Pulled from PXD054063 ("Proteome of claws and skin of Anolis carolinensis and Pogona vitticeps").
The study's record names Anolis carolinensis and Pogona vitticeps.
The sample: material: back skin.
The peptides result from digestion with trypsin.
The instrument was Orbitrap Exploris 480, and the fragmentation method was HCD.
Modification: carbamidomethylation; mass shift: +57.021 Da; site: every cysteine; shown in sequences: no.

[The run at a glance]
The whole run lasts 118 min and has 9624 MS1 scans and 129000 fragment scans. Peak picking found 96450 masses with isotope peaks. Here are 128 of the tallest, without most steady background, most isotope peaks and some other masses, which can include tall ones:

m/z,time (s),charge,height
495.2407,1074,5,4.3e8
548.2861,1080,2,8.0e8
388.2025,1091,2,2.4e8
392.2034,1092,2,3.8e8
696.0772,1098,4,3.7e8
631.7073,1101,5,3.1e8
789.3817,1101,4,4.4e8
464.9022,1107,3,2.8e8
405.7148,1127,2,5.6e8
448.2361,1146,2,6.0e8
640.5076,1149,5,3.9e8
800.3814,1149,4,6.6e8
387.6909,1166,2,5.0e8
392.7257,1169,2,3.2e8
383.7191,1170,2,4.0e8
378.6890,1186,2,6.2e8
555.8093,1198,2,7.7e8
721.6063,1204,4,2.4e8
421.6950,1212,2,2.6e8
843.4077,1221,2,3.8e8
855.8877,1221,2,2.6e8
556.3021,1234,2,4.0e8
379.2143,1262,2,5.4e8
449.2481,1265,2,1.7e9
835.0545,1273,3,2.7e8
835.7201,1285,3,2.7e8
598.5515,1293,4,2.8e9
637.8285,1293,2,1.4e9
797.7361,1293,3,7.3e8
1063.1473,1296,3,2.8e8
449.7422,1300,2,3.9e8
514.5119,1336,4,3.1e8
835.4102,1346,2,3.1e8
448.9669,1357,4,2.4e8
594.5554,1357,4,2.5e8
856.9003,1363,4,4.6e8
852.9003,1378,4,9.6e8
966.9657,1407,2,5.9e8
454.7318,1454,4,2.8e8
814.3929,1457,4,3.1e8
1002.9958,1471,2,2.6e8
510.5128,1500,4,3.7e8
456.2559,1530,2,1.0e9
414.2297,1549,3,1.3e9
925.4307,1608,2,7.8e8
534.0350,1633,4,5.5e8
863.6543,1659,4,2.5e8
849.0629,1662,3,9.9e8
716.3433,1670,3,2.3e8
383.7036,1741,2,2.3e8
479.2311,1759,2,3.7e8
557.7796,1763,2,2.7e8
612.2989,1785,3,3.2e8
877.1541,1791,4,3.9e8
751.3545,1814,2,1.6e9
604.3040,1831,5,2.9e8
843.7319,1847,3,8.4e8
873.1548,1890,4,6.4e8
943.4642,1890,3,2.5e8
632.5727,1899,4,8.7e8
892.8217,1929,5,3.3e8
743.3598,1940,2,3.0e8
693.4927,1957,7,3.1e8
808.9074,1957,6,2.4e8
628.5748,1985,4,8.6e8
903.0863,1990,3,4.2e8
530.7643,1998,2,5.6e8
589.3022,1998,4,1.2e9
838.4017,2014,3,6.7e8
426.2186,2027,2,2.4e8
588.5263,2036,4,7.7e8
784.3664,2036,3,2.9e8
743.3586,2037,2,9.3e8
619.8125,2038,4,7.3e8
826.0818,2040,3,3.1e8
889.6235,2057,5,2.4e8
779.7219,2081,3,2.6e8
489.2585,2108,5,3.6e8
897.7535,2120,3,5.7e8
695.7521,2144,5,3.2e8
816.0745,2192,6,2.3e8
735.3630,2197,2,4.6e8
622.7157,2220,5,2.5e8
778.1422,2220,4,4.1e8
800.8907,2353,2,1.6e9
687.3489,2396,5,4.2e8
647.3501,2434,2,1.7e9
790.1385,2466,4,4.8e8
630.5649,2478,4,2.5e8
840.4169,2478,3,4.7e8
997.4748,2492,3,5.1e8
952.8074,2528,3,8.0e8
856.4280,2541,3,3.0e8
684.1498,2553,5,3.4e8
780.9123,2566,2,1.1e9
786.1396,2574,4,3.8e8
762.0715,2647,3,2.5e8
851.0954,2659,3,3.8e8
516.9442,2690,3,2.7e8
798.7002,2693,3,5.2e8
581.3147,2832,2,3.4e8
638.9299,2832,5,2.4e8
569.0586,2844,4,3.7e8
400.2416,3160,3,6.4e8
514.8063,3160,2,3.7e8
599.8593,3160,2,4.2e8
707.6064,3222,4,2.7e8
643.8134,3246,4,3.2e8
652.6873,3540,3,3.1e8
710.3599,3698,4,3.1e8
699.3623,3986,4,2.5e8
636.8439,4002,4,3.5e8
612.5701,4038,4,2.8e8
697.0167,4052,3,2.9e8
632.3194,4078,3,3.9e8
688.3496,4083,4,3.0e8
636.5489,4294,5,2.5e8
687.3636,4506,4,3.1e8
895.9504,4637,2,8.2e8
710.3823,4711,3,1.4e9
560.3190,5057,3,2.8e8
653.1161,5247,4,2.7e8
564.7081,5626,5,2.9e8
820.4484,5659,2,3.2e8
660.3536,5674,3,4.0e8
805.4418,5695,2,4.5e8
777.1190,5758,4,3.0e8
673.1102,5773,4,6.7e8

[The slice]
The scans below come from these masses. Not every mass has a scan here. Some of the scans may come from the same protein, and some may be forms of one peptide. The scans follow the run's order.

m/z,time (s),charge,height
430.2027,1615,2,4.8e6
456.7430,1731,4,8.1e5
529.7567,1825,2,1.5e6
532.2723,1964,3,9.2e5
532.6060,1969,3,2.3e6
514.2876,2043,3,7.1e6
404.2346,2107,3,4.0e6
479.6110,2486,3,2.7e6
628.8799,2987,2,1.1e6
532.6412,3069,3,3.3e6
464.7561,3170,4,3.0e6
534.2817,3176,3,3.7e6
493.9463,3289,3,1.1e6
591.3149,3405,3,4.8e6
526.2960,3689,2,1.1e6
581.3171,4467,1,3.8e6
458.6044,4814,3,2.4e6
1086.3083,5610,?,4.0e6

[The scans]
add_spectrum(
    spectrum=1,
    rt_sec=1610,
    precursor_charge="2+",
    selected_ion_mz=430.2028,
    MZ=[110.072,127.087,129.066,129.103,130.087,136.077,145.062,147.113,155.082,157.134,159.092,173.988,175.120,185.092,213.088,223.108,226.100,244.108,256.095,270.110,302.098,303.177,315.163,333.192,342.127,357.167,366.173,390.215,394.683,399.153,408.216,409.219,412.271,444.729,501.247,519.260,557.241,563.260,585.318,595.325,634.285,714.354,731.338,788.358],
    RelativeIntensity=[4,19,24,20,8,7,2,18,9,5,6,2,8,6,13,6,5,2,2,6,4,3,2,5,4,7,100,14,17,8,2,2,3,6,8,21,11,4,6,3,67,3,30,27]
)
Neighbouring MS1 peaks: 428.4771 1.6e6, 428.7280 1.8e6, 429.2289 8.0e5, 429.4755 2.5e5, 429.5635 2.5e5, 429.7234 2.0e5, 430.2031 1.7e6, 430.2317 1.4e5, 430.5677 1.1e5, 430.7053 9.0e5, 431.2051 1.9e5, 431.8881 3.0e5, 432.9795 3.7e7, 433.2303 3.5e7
Fragment matches:
147.113	y(1)
333.192	y(2)
390.215	y(3)
519.260	y(4)
634.285	y(5)
731.338	y(6)
366.173	y(6)++
788.358	y(7)
394.683	y(7)++
129.066	b(2)
129.103	y(1)-H2O
130.087	y(1)-NH3
501.247	y(4)-H2O
357.167	y(6)-H2O++
127.087	internal-GP-CO
155.082	internal-GP
185.092	internal-PD-CO
213.088	internal-PD
244.108	internal-GW
270.110	internal-GPD
302.098	internal-DEG
399.153	internal-GPDE
159.092	imm. W
Rank 1: AGPDEGWK (very strong, 99%)
From: Titin (TTN, A0ABM5EUM0)

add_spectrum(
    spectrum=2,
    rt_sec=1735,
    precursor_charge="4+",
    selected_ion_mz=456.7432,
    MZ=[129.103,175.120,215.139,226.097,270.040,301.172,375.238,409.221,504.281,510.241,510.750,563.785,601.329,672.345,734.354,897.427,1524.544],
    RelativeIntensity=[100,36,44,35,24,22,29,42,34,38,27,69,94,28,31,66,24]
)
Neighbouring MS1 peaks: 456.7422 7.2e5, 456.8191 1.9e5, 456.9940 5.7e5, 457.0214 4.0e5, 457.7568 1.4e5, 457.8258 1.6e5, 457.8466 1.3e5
Fragment matches:
175.120	y(1)
375.238	y(3)
504.281	y(4)
601.329	y(5)
301.172	y(5)++
409.221	b(7)++
563.785	b(10)++
Rank 1: TKYNRPGPPDPPEVTR (strong, 90%)
From: Titin (TTN, A0ABM5EUM0)

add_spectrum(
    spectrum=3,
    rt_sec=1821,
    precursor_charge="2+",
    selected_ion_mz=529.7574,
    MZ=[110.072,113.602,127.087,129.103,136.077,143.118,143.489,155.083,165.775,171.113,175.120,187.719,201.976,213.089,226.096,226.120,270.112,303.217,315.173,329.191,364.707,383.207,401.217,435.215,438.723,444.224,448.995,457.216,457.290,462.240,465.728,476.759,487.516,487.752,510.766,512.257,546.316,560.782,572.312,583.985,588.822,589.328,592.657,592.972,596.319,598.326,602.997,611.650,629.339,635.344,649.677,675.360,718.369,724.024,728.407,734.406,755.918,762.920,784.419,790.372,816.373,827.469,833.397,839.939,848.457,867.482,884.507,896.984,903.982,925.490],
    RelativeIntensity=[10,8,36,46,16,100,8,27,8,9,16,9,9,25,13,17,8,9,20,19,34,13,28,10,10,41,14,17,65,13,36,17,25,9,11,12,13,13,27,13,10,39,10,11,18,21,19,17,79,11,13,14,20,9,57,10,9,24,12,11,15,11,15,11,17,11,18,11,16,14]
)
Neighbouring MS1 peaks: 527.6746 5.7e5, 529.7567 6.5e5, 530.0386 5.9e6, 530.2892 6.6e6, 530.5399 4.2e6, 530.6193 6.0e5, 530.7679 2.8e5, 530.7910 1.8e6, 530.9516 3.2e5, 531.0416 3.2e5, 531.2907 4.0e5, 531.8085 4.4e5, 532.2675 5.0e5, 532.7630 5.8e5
Fragment matches:
175.120	y(1)
589.328	y(4)
718.369	y(5)
833.397	y(6)
465.728	y(7)++
226.120	b(3)
816.373	y(6)-NH3
457.216	y(7)-NH3++
Rank 1: AGPDEGWK[+43.0058]R (very weak, 35%); anything else (moderate, 65%)
From: Titin (TTN, A0ABM5EUM0), if the peptide is right

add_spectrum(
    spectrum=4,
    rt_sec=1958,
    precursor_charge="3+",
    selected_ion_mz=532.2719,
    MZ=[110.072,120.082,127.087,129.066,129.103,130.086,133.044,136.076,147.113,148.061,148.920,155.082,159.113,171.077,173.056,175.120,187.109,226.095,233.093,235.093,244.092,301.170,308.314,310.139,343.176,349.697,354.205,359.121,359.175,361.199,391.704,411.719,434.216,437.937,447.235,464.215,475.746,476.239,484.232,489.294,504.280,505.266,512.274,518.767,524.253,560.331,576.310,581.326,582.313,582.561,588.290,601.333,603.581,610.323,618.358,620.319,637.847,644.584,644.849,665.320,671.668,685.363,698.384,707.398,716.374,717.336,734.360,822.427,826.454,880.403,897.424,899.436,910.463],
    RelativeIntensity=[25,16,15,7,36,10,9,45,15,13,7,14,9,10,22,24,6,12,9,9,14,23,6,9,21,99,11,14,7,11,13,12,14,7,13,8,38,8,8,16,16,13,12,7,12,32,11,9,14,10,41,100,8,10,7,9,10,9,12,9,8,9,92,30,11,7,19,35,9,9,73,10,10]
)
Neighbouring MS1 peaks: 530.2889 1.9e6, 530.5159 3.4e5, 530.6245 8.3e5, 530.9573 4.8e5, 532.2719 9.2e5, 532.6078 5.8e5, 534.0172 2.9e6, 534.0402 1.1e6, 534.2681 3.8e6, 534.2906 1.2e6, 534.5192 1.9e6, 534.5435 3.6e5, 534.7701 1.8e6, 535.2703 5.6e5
Against scan 2, the neutral mass is about 229.15 Da lighter. The peaks in common include scan 2's y(1), y(4), y(5) and y(5)++.
Fragment matches:
175.120	y(1)
504.280	y(4)
601.333	y(5)
301.170	y(5)++
698.384	y(6)
349.697	y(6)++
910.463	y(8)
716.374	y(13)++
434.216	b(3)
588.290	b(5)
343.176	b(6)++
391.704	b(7)++
897.424	b(8)
880.403	b(8)-NH3
127.087	internal-PG-CO
155.082	internal-PG
310.139	internal-PPD
464.215	internal-PGPPD
136.076	imm. Y
Rank 1: YNRPGPPDPPEVTR (very strong, 99%)
From: Titin (TTN, A0ABM5EUM0)
Further peaks fit a co-eluting peptide: DGADFAKWR/2 at m/z 533.26, with b(2) 173.056, b(3) 244.092, b(4) 359.121, y(2) 361.199, y(3) 489.294, y(4) 560.331, y(5) 707.398, y(6) 822.427

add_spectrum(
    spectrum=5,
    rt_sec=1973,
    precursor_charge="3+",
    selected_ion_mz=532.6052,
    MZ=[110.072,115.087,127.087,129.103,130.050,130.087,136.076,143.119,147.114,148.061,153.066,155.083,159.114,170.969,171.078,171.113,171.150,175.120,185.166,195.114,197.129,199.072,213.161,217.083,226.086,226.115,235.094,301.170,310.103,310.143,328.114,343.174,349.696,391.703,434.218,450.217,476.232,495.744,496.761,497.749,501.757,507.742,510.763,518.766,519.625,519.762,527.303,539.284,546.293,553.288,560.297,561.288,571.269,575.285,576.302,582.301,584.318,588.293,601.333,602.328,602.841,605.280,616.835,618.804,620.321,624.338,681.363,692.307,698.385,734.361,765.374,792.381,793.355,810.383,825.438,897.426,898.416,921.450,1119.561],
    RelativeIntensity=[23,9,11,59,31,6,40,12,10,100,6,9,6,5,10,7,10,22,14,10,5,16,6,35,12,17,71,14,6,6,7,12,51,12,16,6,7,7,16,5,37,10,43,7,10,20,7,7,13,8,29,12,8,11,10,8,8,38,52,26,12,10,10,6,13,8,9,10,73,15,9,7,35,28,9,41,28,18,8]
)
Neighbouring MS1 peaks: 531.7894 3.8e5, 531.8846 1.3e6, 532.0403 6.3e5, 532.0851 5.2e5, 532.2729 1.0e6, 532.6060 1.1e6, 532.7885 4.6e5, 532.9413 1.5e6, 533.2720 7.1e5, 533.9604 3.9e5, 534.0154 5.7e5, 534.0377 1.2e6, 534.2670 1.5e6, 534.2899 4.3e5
Fragment matches:
175.120	y(1)
601.333	y(5)
301.170	y(5)++
698.385	y(6)
349.696	y(6)++
434.218	b(3)
588.293	b(5)
343.174	b(6)++
391.703	b(7)++
897.426	b(8)
681.363	y(6)-NH3
571.269	b(5)-NH3
765.374	b(7)-NH3
560.297	a(5)
310.143	internal-PPD
136.076	imm. Y
Rank 1: YNRPGPPDPPEVTR via the M+1 peak (very strong, 99%)
From: Titin (TTN, A0ABM5EUM0)

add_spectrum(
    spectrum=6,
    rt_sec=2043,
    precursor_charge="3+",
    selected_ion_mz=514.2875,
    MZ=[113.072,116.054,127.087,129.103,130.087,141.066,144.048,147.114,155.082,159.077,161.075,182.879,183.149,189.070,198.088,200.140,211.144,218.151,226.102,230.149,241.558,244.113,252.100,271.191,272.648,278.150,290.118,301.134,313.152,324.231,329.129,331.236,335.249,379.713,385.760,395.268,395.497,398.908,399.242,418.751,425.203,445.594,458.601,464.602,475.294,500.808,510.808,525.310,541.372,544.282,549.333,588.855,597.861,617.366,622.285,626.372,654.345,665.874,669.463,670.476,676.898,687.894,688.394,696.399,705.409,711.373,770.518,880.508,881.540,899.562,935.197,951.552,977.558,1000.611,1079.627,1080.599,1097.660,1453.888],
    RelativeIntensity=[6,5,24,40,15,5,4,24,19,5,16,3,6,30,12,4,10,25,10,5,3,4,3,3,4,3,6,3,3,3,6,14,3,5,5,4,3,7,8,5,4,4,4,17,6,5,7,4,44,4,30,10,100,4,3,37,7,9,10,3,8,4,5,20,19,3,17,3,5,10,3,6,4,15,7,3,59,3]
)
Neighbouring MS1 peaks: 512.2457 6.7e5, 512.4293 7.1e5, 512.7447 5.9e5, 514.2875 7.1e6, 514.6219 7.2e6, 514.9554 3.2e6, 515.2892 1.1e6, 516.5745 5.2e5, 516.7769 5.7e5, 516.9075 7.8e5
Fragment matches:
147.114	y(1)
218.151	y(2)
331.236	y(3)
541.372	y(5)
271.191	y(5)++
669.463	y(6)
770.518	y(7)
385.760	y(7)++
899.562	y(8)
1000.611	y(9)
500.808	y(9)++
1097.660	y(10)
549.333	y(10)++
597.861	y(11)++
626.372	y(12)++
676.898	y(13)++
705.409	y(14)++
189.070	b(2)
290.118	b(3)
129.103	y(1)-H2O
130.087	y(1)-NH3
200.140	y(2)-H2O
588.855	y(11)-H2O++
617.366	y(12)-H2O++
696.399	y(14)-H2O++
329.129	b(4)-H2O
161.075	a(2)
127.087	internal-GP-CO
141.066	internal-GT-H2O
155.082	internal-GP
159.077	internal-GT
183.149	internal-PI-CO
211.144	internal-PI
230.149	internal-TK
313.152	internal-GTGP
324.231	internal-PII
395.268	internal-PIIA
425.203	internal-PPTE
654.345	internal-PPTETK
Rank 1: MGTGPPTETKPIIAK (very strong, 99%)
From: Titin (TTN, A0ABM5EUM0)

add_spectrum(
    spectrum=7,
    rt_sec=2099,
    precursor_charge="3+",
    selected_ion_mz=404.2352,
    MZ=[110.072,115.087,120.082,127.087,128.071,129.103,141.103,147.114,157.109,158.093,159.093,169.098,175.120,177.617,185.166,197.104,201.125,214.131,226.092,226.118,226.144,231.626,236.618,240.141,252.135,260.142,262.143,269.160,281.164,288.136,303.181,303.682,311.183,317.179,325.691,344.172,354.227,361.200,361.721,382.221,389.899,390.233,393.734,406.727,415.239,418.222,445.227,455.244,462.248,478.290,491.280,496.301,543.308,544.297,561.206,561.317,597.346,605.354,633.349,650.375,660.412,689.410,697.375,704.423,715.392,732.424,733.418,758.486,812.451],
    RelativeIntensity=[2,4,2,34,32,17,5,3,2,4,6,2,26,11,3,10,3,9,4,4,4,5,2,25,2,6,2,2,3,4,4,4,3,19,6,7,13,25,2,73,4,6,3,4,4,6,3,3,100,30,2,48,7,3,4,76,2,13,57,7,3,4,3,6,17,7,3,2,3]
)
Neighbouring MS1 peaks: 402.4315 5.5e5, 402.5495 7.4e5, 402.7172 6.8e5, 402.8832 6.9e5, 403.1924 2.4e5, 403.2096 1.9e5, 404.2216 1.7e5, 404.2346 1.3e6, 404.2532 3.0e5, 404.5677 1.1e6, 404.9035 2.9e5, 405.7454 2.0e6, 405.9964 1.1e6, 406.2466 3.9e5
Fragment matches:
175.120	y(1)
361.200	y(2)
462.248	y(3)
231.626	y(3)++
561.317	y(4)
281.164	y(4)++
732.424	y(5)
415.239	y(6)++
214.131	b(2)
311.183	b(3)
382.221	b(4)
240.141	b(5)++
650.375	b(6)
325.691	b(6)++
157.109	y(1)-H2O
158.093	y(1)-NH3
344.172	y(2)-NH3
543.308	y(4)-H2O
715.392	y(5)-NH3
812.451	y(6)-NH3
406.727	y(6)-NH3++
197.104	b(2)-NH3
633.349	b(6)-NH3
317.179	b(6)-NH3++
354.227	a(4)
141.103	internal-PA-CO
169.098	internal-PA
201.125	internal-VT
260.142	internal-TW-CO
269.160	internal-PK[+43.0058]
288.136	internal-TW
159.093	imm. W
Rank 1: GRPAPK[+43.0058]VTWR (strong, 90%)
From: Titin (TTN, A0ABM5EUM0)

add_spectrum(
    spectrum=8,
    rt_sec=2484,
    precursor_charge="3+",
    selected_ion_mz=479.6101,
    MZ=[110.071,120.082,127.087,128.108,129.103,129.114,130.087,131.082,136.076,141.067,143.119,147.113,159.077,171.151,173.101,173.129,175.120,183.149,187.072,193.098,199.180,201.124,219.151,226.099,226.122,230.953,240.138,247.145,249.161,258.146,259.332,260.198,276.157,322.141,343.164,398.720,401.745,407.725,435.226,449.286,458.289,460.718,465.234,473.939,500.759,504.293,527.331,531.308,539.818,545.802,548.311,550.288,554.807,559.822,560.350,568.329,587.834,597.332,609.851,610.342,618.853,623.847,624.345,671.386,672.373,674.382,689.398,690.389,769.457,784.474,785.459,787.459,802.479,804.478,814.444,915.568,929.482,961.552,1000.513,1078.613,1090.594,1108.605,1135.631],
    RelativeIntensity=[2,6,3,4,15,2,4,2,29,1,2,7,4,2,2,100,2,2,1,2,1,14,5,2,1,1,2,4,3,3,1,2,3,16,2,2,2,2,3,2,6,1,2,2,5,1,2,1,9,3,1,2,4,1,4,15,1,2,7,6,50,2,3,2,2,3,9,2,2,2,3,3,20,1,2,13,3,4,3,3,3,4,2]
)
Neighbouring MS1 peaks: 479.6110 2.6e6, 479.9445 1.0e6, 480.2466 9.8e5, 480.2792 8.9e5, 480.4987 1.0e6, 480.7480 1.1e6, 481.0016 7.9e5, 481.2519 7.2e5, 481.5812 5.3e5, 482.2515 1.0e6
Fragment matches:
147.113	y(1)
276.157	y(2)
560.350	y(4)
689.398	y(5)
802.479	y(6)
401.745	y(6)++
915.568	y(7)
458.289	y(7)++
539.818	y(8)++
568.329	y(9)++
618.853	y(10)++
201.124	b(2)
129.103	y(1)-H2O
130.087	y(1)-NH3
258.146	y(2)-H2O
671.386	y(5)-H2O
672.373	y(5)-NH3
784.474	y(6)-H2O
785.459	y(6)-NH3
449.286	y(7)-H2O++
531.308	y(8)-NH3++
559.822	y(9)-NH3++
609.851	y(10)-H2O++
610.342	y(10)-NH3++
173.129	a(2)
473.939	parent-NH3+++
131.082	internal-TG-CO
141.067	internal-TG-H2O
159.077	internal-TG
322.141	internal-TGY
435.226	internal-ITGY
527.331	internal-LERK
129.114	imm. R
136.076	imm. Y
Rank 1: SITGYILERKEK (very strong, 99%)
From: Titin (TTN, A0ABM5EUM0)

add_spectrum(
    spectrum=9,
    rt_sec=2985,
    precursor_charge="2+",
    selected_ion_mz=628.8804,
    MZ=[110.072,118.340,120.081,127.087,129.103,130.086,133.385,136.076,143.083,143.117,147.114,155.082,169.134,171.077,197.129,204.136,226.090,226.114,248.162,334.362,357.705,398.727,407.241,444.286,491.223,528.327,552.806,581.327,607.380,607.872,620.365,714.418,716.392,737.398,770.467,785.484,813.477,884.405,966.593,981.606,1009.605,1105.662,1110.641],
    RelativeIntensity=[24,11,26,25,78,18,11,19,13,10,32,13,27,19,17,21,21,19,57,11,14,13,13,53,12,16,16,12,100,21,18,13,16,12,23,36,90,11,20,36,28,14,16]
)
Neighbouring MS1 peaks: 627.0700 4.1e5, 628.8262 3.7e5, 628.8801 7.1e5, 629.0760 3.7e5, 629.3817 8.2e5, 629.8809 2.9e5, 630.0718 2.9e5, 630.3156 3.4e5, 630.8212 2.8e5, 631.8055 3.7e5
Fragment matches:
147.114	y(1)
248.162	y(2)
444.286	y(4)
528.327	b(4)
714.418	b(5)
357.705	b(5)++
813.477	b(6)
407.241	b(6)++
1009.605	b(8)
1110.641	b(9)
129.103	y(1)-H2O
130.086	y(1)-NH3
398.727	b(6)-NH3++
785.484	a(6)
981.606	a(8)
620.365	parent-NH3++
Rank 1: RSLK[+43.0058]WVPVTK (strong, 85%); anything else (very weak, 15%)
From: Titin (TTN, A0ABM5EUM0)

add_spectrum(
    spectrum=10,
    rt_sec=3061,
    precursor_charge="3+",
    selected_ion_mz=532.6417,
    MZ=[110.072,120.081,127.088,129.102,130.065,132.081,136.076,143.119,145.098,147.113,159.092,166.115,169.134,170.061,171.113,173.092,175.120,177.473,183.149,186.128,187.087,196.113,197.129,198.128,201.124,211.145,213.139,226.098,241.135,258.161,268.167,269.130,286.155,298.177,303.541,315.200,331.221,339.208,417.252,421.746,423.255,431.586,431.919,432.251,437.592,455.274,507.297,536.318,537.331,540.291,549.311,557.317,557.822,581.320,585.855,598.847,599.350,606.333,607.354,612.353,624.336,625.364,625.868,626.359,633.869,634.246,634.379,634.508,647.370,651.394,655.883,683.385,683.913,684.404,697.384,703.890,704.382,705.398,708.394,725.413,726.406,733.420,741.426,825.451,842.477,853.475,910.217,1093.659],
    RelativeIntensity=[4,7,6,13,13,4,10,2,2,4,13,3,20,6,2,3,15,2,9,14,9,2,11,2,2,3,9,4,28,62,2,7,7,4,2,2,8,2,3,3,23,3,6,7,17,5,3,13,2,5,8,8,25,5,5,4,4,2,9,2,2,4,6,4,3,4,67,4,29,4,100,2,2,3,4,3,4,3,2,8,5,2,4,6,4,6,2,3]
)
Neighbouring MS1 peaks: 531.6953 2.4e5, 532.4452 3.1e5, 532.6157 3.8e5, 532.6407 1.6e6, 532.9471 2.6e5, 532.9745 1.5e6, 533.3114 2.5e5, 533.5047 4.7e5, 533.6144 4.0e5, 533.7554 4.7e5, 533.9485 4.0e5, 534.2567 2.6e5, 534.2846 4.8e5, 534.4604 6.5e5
Fragment matches:
175.120	y(1)
331.221	y(2)
166.115	y(2)++
557.317	y(4)
421.746	y(7)++
507.297	y(8)++
557.822	y(9)++
607.354	y(10)++
655.883	y(11)++
437.592	y(11)+++
286.155	b(2)
540.291	y(4)-NH3
549.311	y(9)-NH3++
598.847	y(10)-NH3++
647.370	y(11)-NH3++
258.161	a(2)
145.098	internal-TA-CO
169.134	internal-VP-CO
173.092	internal-TA
183.149	internal-IP-CO
197.129	internal-VP
201.124	internal-VT
211.145	internal-IP
298.177	internal-PVT
159.092	imm. W
599.350	y(10)-NH3++ isotope
Rank 1: WVPVTK[+43.0058]TAIPERR (strong, 90%)
From: Titin (TTN, A0ABM5EUM0)

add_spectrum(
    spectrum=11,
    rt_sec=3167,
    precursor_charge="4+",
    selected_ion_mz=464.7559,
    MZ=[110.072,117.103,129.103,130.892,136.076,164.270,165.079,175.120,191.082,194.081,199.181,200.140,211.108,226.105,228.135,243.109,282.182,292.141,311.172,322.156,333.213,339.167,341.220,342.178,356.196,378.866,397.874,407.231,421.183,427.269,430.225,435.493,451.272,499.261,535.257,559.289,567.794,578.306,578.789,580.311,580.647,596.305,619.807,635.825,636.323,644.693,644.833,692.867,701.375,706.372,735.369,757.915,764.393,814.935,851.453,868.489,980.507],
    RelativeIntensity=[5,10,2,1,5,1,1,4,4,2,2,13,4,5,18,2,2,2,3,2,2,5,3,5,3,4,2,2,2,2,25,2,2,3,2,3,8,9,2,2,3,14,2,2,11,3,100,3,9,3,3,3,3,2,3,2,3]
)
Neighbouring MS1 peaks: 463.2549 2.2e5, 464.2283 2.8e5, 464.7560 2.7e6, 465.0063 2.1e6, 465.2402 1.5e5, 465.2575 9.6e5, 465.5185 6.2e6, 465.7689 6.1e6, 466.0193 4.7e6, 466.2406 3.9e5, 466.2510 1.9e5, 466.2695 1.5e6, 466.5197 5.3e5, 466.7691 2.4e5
Fragment matches:
175.120	y(1)
868.489	y(6)
499.261	y(7)++
567.794	y(8)++
378.866	y(8)+++
596.305	y(9)++
397.874	y(9)+++
644.833	y(10)++
430.225	y(10)+++
701.375	y(11)++
757.915	y(12)++
814.935	y(13)++
228.135	b(2)
342.178	b(3)
851.453	y(6)-NH3
980.507	y(7)-NH3
635.825	y(10)-H2O++
636.323	y(10)-NH3++
692.867	y(11)-NH3++
211.108	b(2)-NH3
200.140	a(2)
243.109	internal-QN
292.141	internal-PGH
341.220	internal-NLI
356.196	internal-QNL
421.183	internal-PGHE
110.072	imm. H
136.076	imm. Y
Rank 1: VQNLIPGHEYQFRVR (very strong, 99%)
From: Titin (TTN, A0ABM5EUM0)

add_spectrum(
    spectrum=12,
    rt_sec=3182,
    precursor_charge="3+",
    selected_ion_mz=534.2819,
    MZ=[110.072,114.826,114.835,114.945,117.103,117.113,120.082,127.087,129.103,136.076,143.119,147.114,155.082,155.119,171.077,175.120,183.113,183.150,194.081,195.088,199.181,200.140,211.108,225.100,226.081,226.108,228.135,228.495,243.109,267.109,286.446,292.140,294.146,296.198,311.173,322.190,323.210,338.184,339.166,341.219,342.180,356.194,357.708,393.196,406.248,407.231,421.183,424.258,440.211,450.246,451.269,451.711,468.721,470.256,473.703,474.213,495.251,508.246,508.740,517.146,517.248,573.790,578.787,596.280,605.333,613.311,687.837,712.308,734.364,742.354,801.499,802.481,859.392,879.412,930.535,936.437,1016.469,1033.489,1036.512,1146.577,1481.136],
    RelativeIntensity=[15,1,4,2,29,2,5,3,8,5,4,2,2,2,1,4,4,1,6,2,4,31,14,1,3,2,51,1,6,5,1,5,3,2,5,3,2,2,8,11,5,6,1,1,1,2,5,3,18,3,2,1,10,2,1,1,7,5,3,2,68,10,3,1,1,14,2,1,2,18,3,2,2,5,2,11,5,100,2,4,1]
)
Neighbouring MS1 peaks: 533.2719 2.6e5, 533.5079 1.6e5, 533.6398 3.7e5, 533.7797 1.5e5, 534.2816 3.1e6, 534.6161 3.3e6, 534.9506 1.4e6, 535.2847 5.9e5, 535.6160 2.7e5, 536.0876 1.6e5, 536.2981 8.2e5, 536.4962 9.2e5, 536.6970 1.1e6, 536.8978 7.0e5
Relative to scan 11, this peptide measures about 255.17 Da lighter. The peaks in common include that scan's b(2), b(3) and y(1). Moved by the same mass, divided by the ion's charge: that scan's y(6) to 613.311 (y(4) here), y(8)++ to 440.211 (y(6)++ here), y(9)++ to 468.721 (y(7)++ here), y(10)++ to 517.248 (y(8)++ here), y(11)++ to 573.790 (y(9)++ here).
Fragment matches:
175.120	y(1)
322.190	y(2)
450.246	y(3)
613.311	y(4)
742.354	y(5)
879.412	y(6)
440.211	y(6)++
936.437	y(7)
468.721	y(7)++
1033.489	y(8)
517.248	y(8)++
1146.577	y(9)
573.790	y(9)++
228.135	b(2)
342.180	b(3)
596.280	y(4)-NH3
1016.469	y(8)-NH3
508.246	y(8)-H2O++
508.740	y(8)-NH3++
211.108	b(2)-NH3
200.140	a(2)
127.087	internal-PG-CO
155.082	internal-PG
195.088	internal-GH
243.109	internal-QN
267.109	internal-HE
292.140	internal-PGH
341.219	internal-NLI
356.194	internal-QNL
421.183	internal-PGHE
712.308	internal-PGHEYQ
110.072	imm. H
120.082	imm. F
136.076	imm. Y
Rank 1: VQNLIPGHEYQFR (very strong, 99%)
From: Titin (TTN, A0ABM5EUM0)

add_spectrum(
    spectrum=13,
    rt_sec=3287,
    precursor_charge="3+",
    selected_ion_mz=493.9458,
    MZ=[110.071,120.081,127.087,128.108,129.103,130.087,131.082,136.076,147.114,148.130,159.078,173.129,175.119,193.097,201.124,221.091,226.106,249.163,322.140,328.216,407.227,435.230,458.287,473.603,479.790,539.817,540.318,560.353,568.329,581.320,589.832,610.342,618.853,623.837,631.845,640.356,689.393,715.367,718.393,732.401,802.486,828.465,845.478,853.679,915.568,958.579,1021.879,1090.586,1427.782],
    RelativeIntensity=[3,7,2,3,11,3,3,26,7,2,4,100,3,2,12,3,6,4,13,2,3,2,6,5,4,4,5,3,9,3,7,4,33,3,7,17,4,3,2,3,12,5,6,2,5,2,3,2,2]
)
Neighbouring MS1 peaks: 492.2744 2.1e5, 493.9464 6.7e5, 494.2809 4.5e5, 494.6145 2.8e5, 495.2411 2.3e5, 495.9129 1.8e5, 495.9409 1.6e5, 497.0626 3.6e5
Fragment matches: -
Rank 1: no reliable match

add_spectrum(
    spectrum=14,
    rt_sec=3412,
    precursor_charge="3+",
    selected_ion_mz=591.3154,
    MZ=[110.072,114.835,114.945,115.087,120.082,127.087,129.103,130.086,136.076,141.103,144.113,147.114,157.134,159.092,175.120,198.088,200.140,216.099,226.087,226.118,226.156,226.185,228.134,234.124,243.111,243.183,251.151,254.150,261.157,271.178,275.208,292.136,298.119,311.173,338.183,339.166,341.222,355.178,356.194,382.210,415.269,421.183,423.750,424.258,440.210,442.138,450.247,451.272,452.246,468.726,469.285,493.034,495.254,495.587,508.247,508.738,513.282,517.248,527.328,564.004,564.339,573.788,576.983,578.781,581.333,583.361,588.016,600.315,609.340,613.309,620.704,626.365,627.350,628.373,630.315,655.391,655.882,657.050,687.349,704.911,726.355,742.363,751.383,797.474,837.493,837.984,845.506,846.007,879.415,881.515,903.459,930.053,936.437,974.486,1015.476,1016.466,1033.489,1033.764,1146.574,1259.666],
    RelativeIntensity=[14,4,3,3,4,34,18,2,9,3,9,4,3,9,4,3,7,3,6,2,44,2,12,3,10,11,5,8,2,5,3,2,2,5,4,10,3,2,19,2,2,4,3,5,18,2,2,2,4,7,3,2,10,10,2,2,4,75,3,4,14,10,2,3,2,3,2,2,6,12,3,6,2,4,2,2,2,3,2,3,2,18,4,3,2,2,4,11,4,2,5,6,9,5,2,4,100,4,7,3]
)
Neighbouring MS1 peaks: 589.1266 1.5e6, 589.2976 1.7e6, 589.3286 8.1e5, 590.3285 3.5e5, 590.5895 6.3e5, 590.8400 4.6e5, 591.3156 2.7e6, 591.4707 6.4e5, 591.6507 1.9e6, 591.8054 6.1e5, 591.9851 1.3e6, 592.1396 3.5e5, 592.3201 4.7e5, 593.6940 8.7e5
Relative to scan 12, this peptide measures about 171.10 Da heavier. Shared peaks include scan 12's y(6), y(6)++, y(7), y(7)++, y(8), y(8)++, y(9) and y(9)++. Moved by the same mass: scan 12's b(3) to 513.282 (b(4) here).
Fragment matches:
175.120	y(1)
450.247	y(3)
613.309	y(4)
879.415	y(6)
440.210	y(6)++
936.437	y(7)
468.726	y(7)++
1033.489	y(8)
517.248	y(8)++
1146.574	y(9)
573.788	y(9)++
1259.666	y(10)
687.349	y(11)++
751.383	y(12)++
271.178	b(2)
513.282	b(4)
626.365	b(5)
1015.476	y(8)-H2O
1016.466	y(8)-NH3
508.247	y(8)-H2O++
508.738	y(8)-NH3++
254.150	b(2)-NH3
127.087	b(2)-H2O++
382.210	b(3)-NH3
609.340	b(5)-NH3
144.113	a(1)
243.183	a(2)
200.140	internal-VQ-CO
228.134	internal-VQ
243.111	internal-QN
341.222	internal-NLI
356.194	internal-QNL
421.183	internal-PGHE
110.072	imm. H
120.082	imm. F
136.076	imm. Y
Rank 1: K[+43.0058]VQNLIPGHEYQFR (strong, 85%); anything else (very weak, 15%)
From: Titin (TTN, A0ABM5EUM0)

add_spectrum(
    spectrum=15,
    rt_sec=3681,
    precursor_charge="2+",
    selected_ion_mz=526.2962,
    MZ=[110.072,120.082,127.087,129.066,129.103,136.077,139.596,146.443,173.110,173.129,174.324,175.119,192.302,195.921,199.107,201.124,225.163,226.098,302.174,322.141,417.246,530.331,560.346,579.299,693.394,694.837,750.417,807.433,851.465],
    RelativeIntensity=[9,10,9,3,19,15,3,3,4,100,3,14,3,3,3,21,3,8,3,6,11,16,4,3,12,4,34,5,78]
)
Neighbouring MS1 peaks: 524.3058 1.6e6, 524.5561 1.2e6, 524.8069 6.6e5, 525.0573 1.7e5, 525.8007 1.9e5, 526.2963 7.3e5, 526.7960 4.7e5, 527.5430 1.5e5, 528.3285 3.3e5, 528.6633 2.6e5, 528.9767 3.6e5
Relative to scan 8, the neutral mass is about 385.23 Da lighter. Recurring here: that scan's b(2). Moved by the same mass: that scan's y(4) to 175.119 (y(1) here), y(6) to 417.246 (y(3) here), y(7) to 530.331 (y(4) here).
Fragment matches:
175.119	y(1)
417.246	y(3)
530.331	y(4)
693.394	y(5)
750.417	y(6)
851.465	y(7)
201.124	b(2)
302.174	b(3)
173.129	a(2)
322.141	internal-TGY
136.077	imm. Y
Rank 1: SITGYILER (very strong, 99%)
From: Titin (TTN, A0ABM5EUM0)

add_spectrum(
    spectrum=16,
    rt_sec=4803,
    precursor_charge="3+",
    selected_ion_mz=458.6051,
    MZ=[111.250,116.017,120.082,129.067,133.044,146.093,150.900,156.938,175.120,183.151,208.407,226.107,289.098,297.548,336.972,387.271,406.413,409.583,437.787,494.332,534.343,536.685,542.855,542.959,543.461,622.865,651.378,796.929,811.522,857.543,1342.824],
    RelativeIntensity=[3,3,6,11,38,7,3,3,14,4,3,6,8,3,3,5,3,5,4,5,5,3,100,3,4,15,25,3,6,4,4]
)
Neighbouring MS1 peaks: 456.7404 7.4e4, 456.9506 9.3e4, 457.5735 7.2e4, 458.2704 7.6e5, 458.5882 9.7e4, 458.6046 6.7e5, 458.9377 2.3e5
Fragment matches:
175.120	y(1)
387.271	y(3)
437.787	y(7)++
494.332	y(8)++
542.855	y(9)++
622.865	y(10)++
651.378	y(11)++
129.067	b(2)
289.098	b(3)
857.543	y(7)-NH3
534.343	y(9)-NH3++
120.082	imm. F
133.044	imm. C(cam)
Rank 1: AGCPIRLFAIVR via the M+1 peak (very strong, 98%)
From: Titin (TTN, A0ABM5EUM0)

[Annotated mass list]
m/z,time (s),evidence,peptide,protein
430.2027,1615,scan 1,AGPDEGWK,TTN
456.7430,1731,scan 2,TKYNRPGPPDPPEVTR,TTN
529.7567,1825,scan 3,AGPDEGWK[+43.0058]R (only a guess),"TTN, if the peptide is right"
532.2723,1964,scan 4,YNRPGPPDPPEVTR,TTN
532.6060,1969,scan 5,YNRPGPPDPPEVTR via the M+1 peak,TTN
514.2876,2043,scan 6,MGTGPPTETKPIIAK,TTN
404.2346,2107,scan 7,GRPAPK[+43.0058]VTWR,TTN
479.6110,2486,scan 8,SITGYILERKEK,TTN
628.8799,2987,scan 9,RSLK[+43.0058]WVPVTK,TTN
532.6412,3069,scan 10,WVPVTK[+43.0058]TAIPERR,TTN
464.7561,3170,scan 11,VQNLIPGHEYQFRVR,TTN
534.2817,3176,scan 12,VQNLIPGHEYQFR,TTN
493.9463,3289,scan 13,unlabelled,-
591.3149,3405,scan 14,K[+43.0058]VQNLIPGHEYQFR,TTN
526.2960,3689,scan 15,SITGYILER,TTN
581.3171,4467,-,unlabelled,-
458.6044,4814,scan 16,AGCPIRLFAIVR via the M+1 peak,TTN
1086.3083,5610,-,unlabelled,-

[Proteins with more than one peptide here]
- Scans 1, 2, 4, 5, 6, 7, 8, 9, 10, 11, 12, 14, 15 and 16: 13 peptides of Titin (TTN, A0ABM5EUM0). These scans cover residues 20449-20479, 20499-20527, 20529-20544, 20615-20622 and 20693-20714 of its 35318 residues. Scan 3 may belong here too.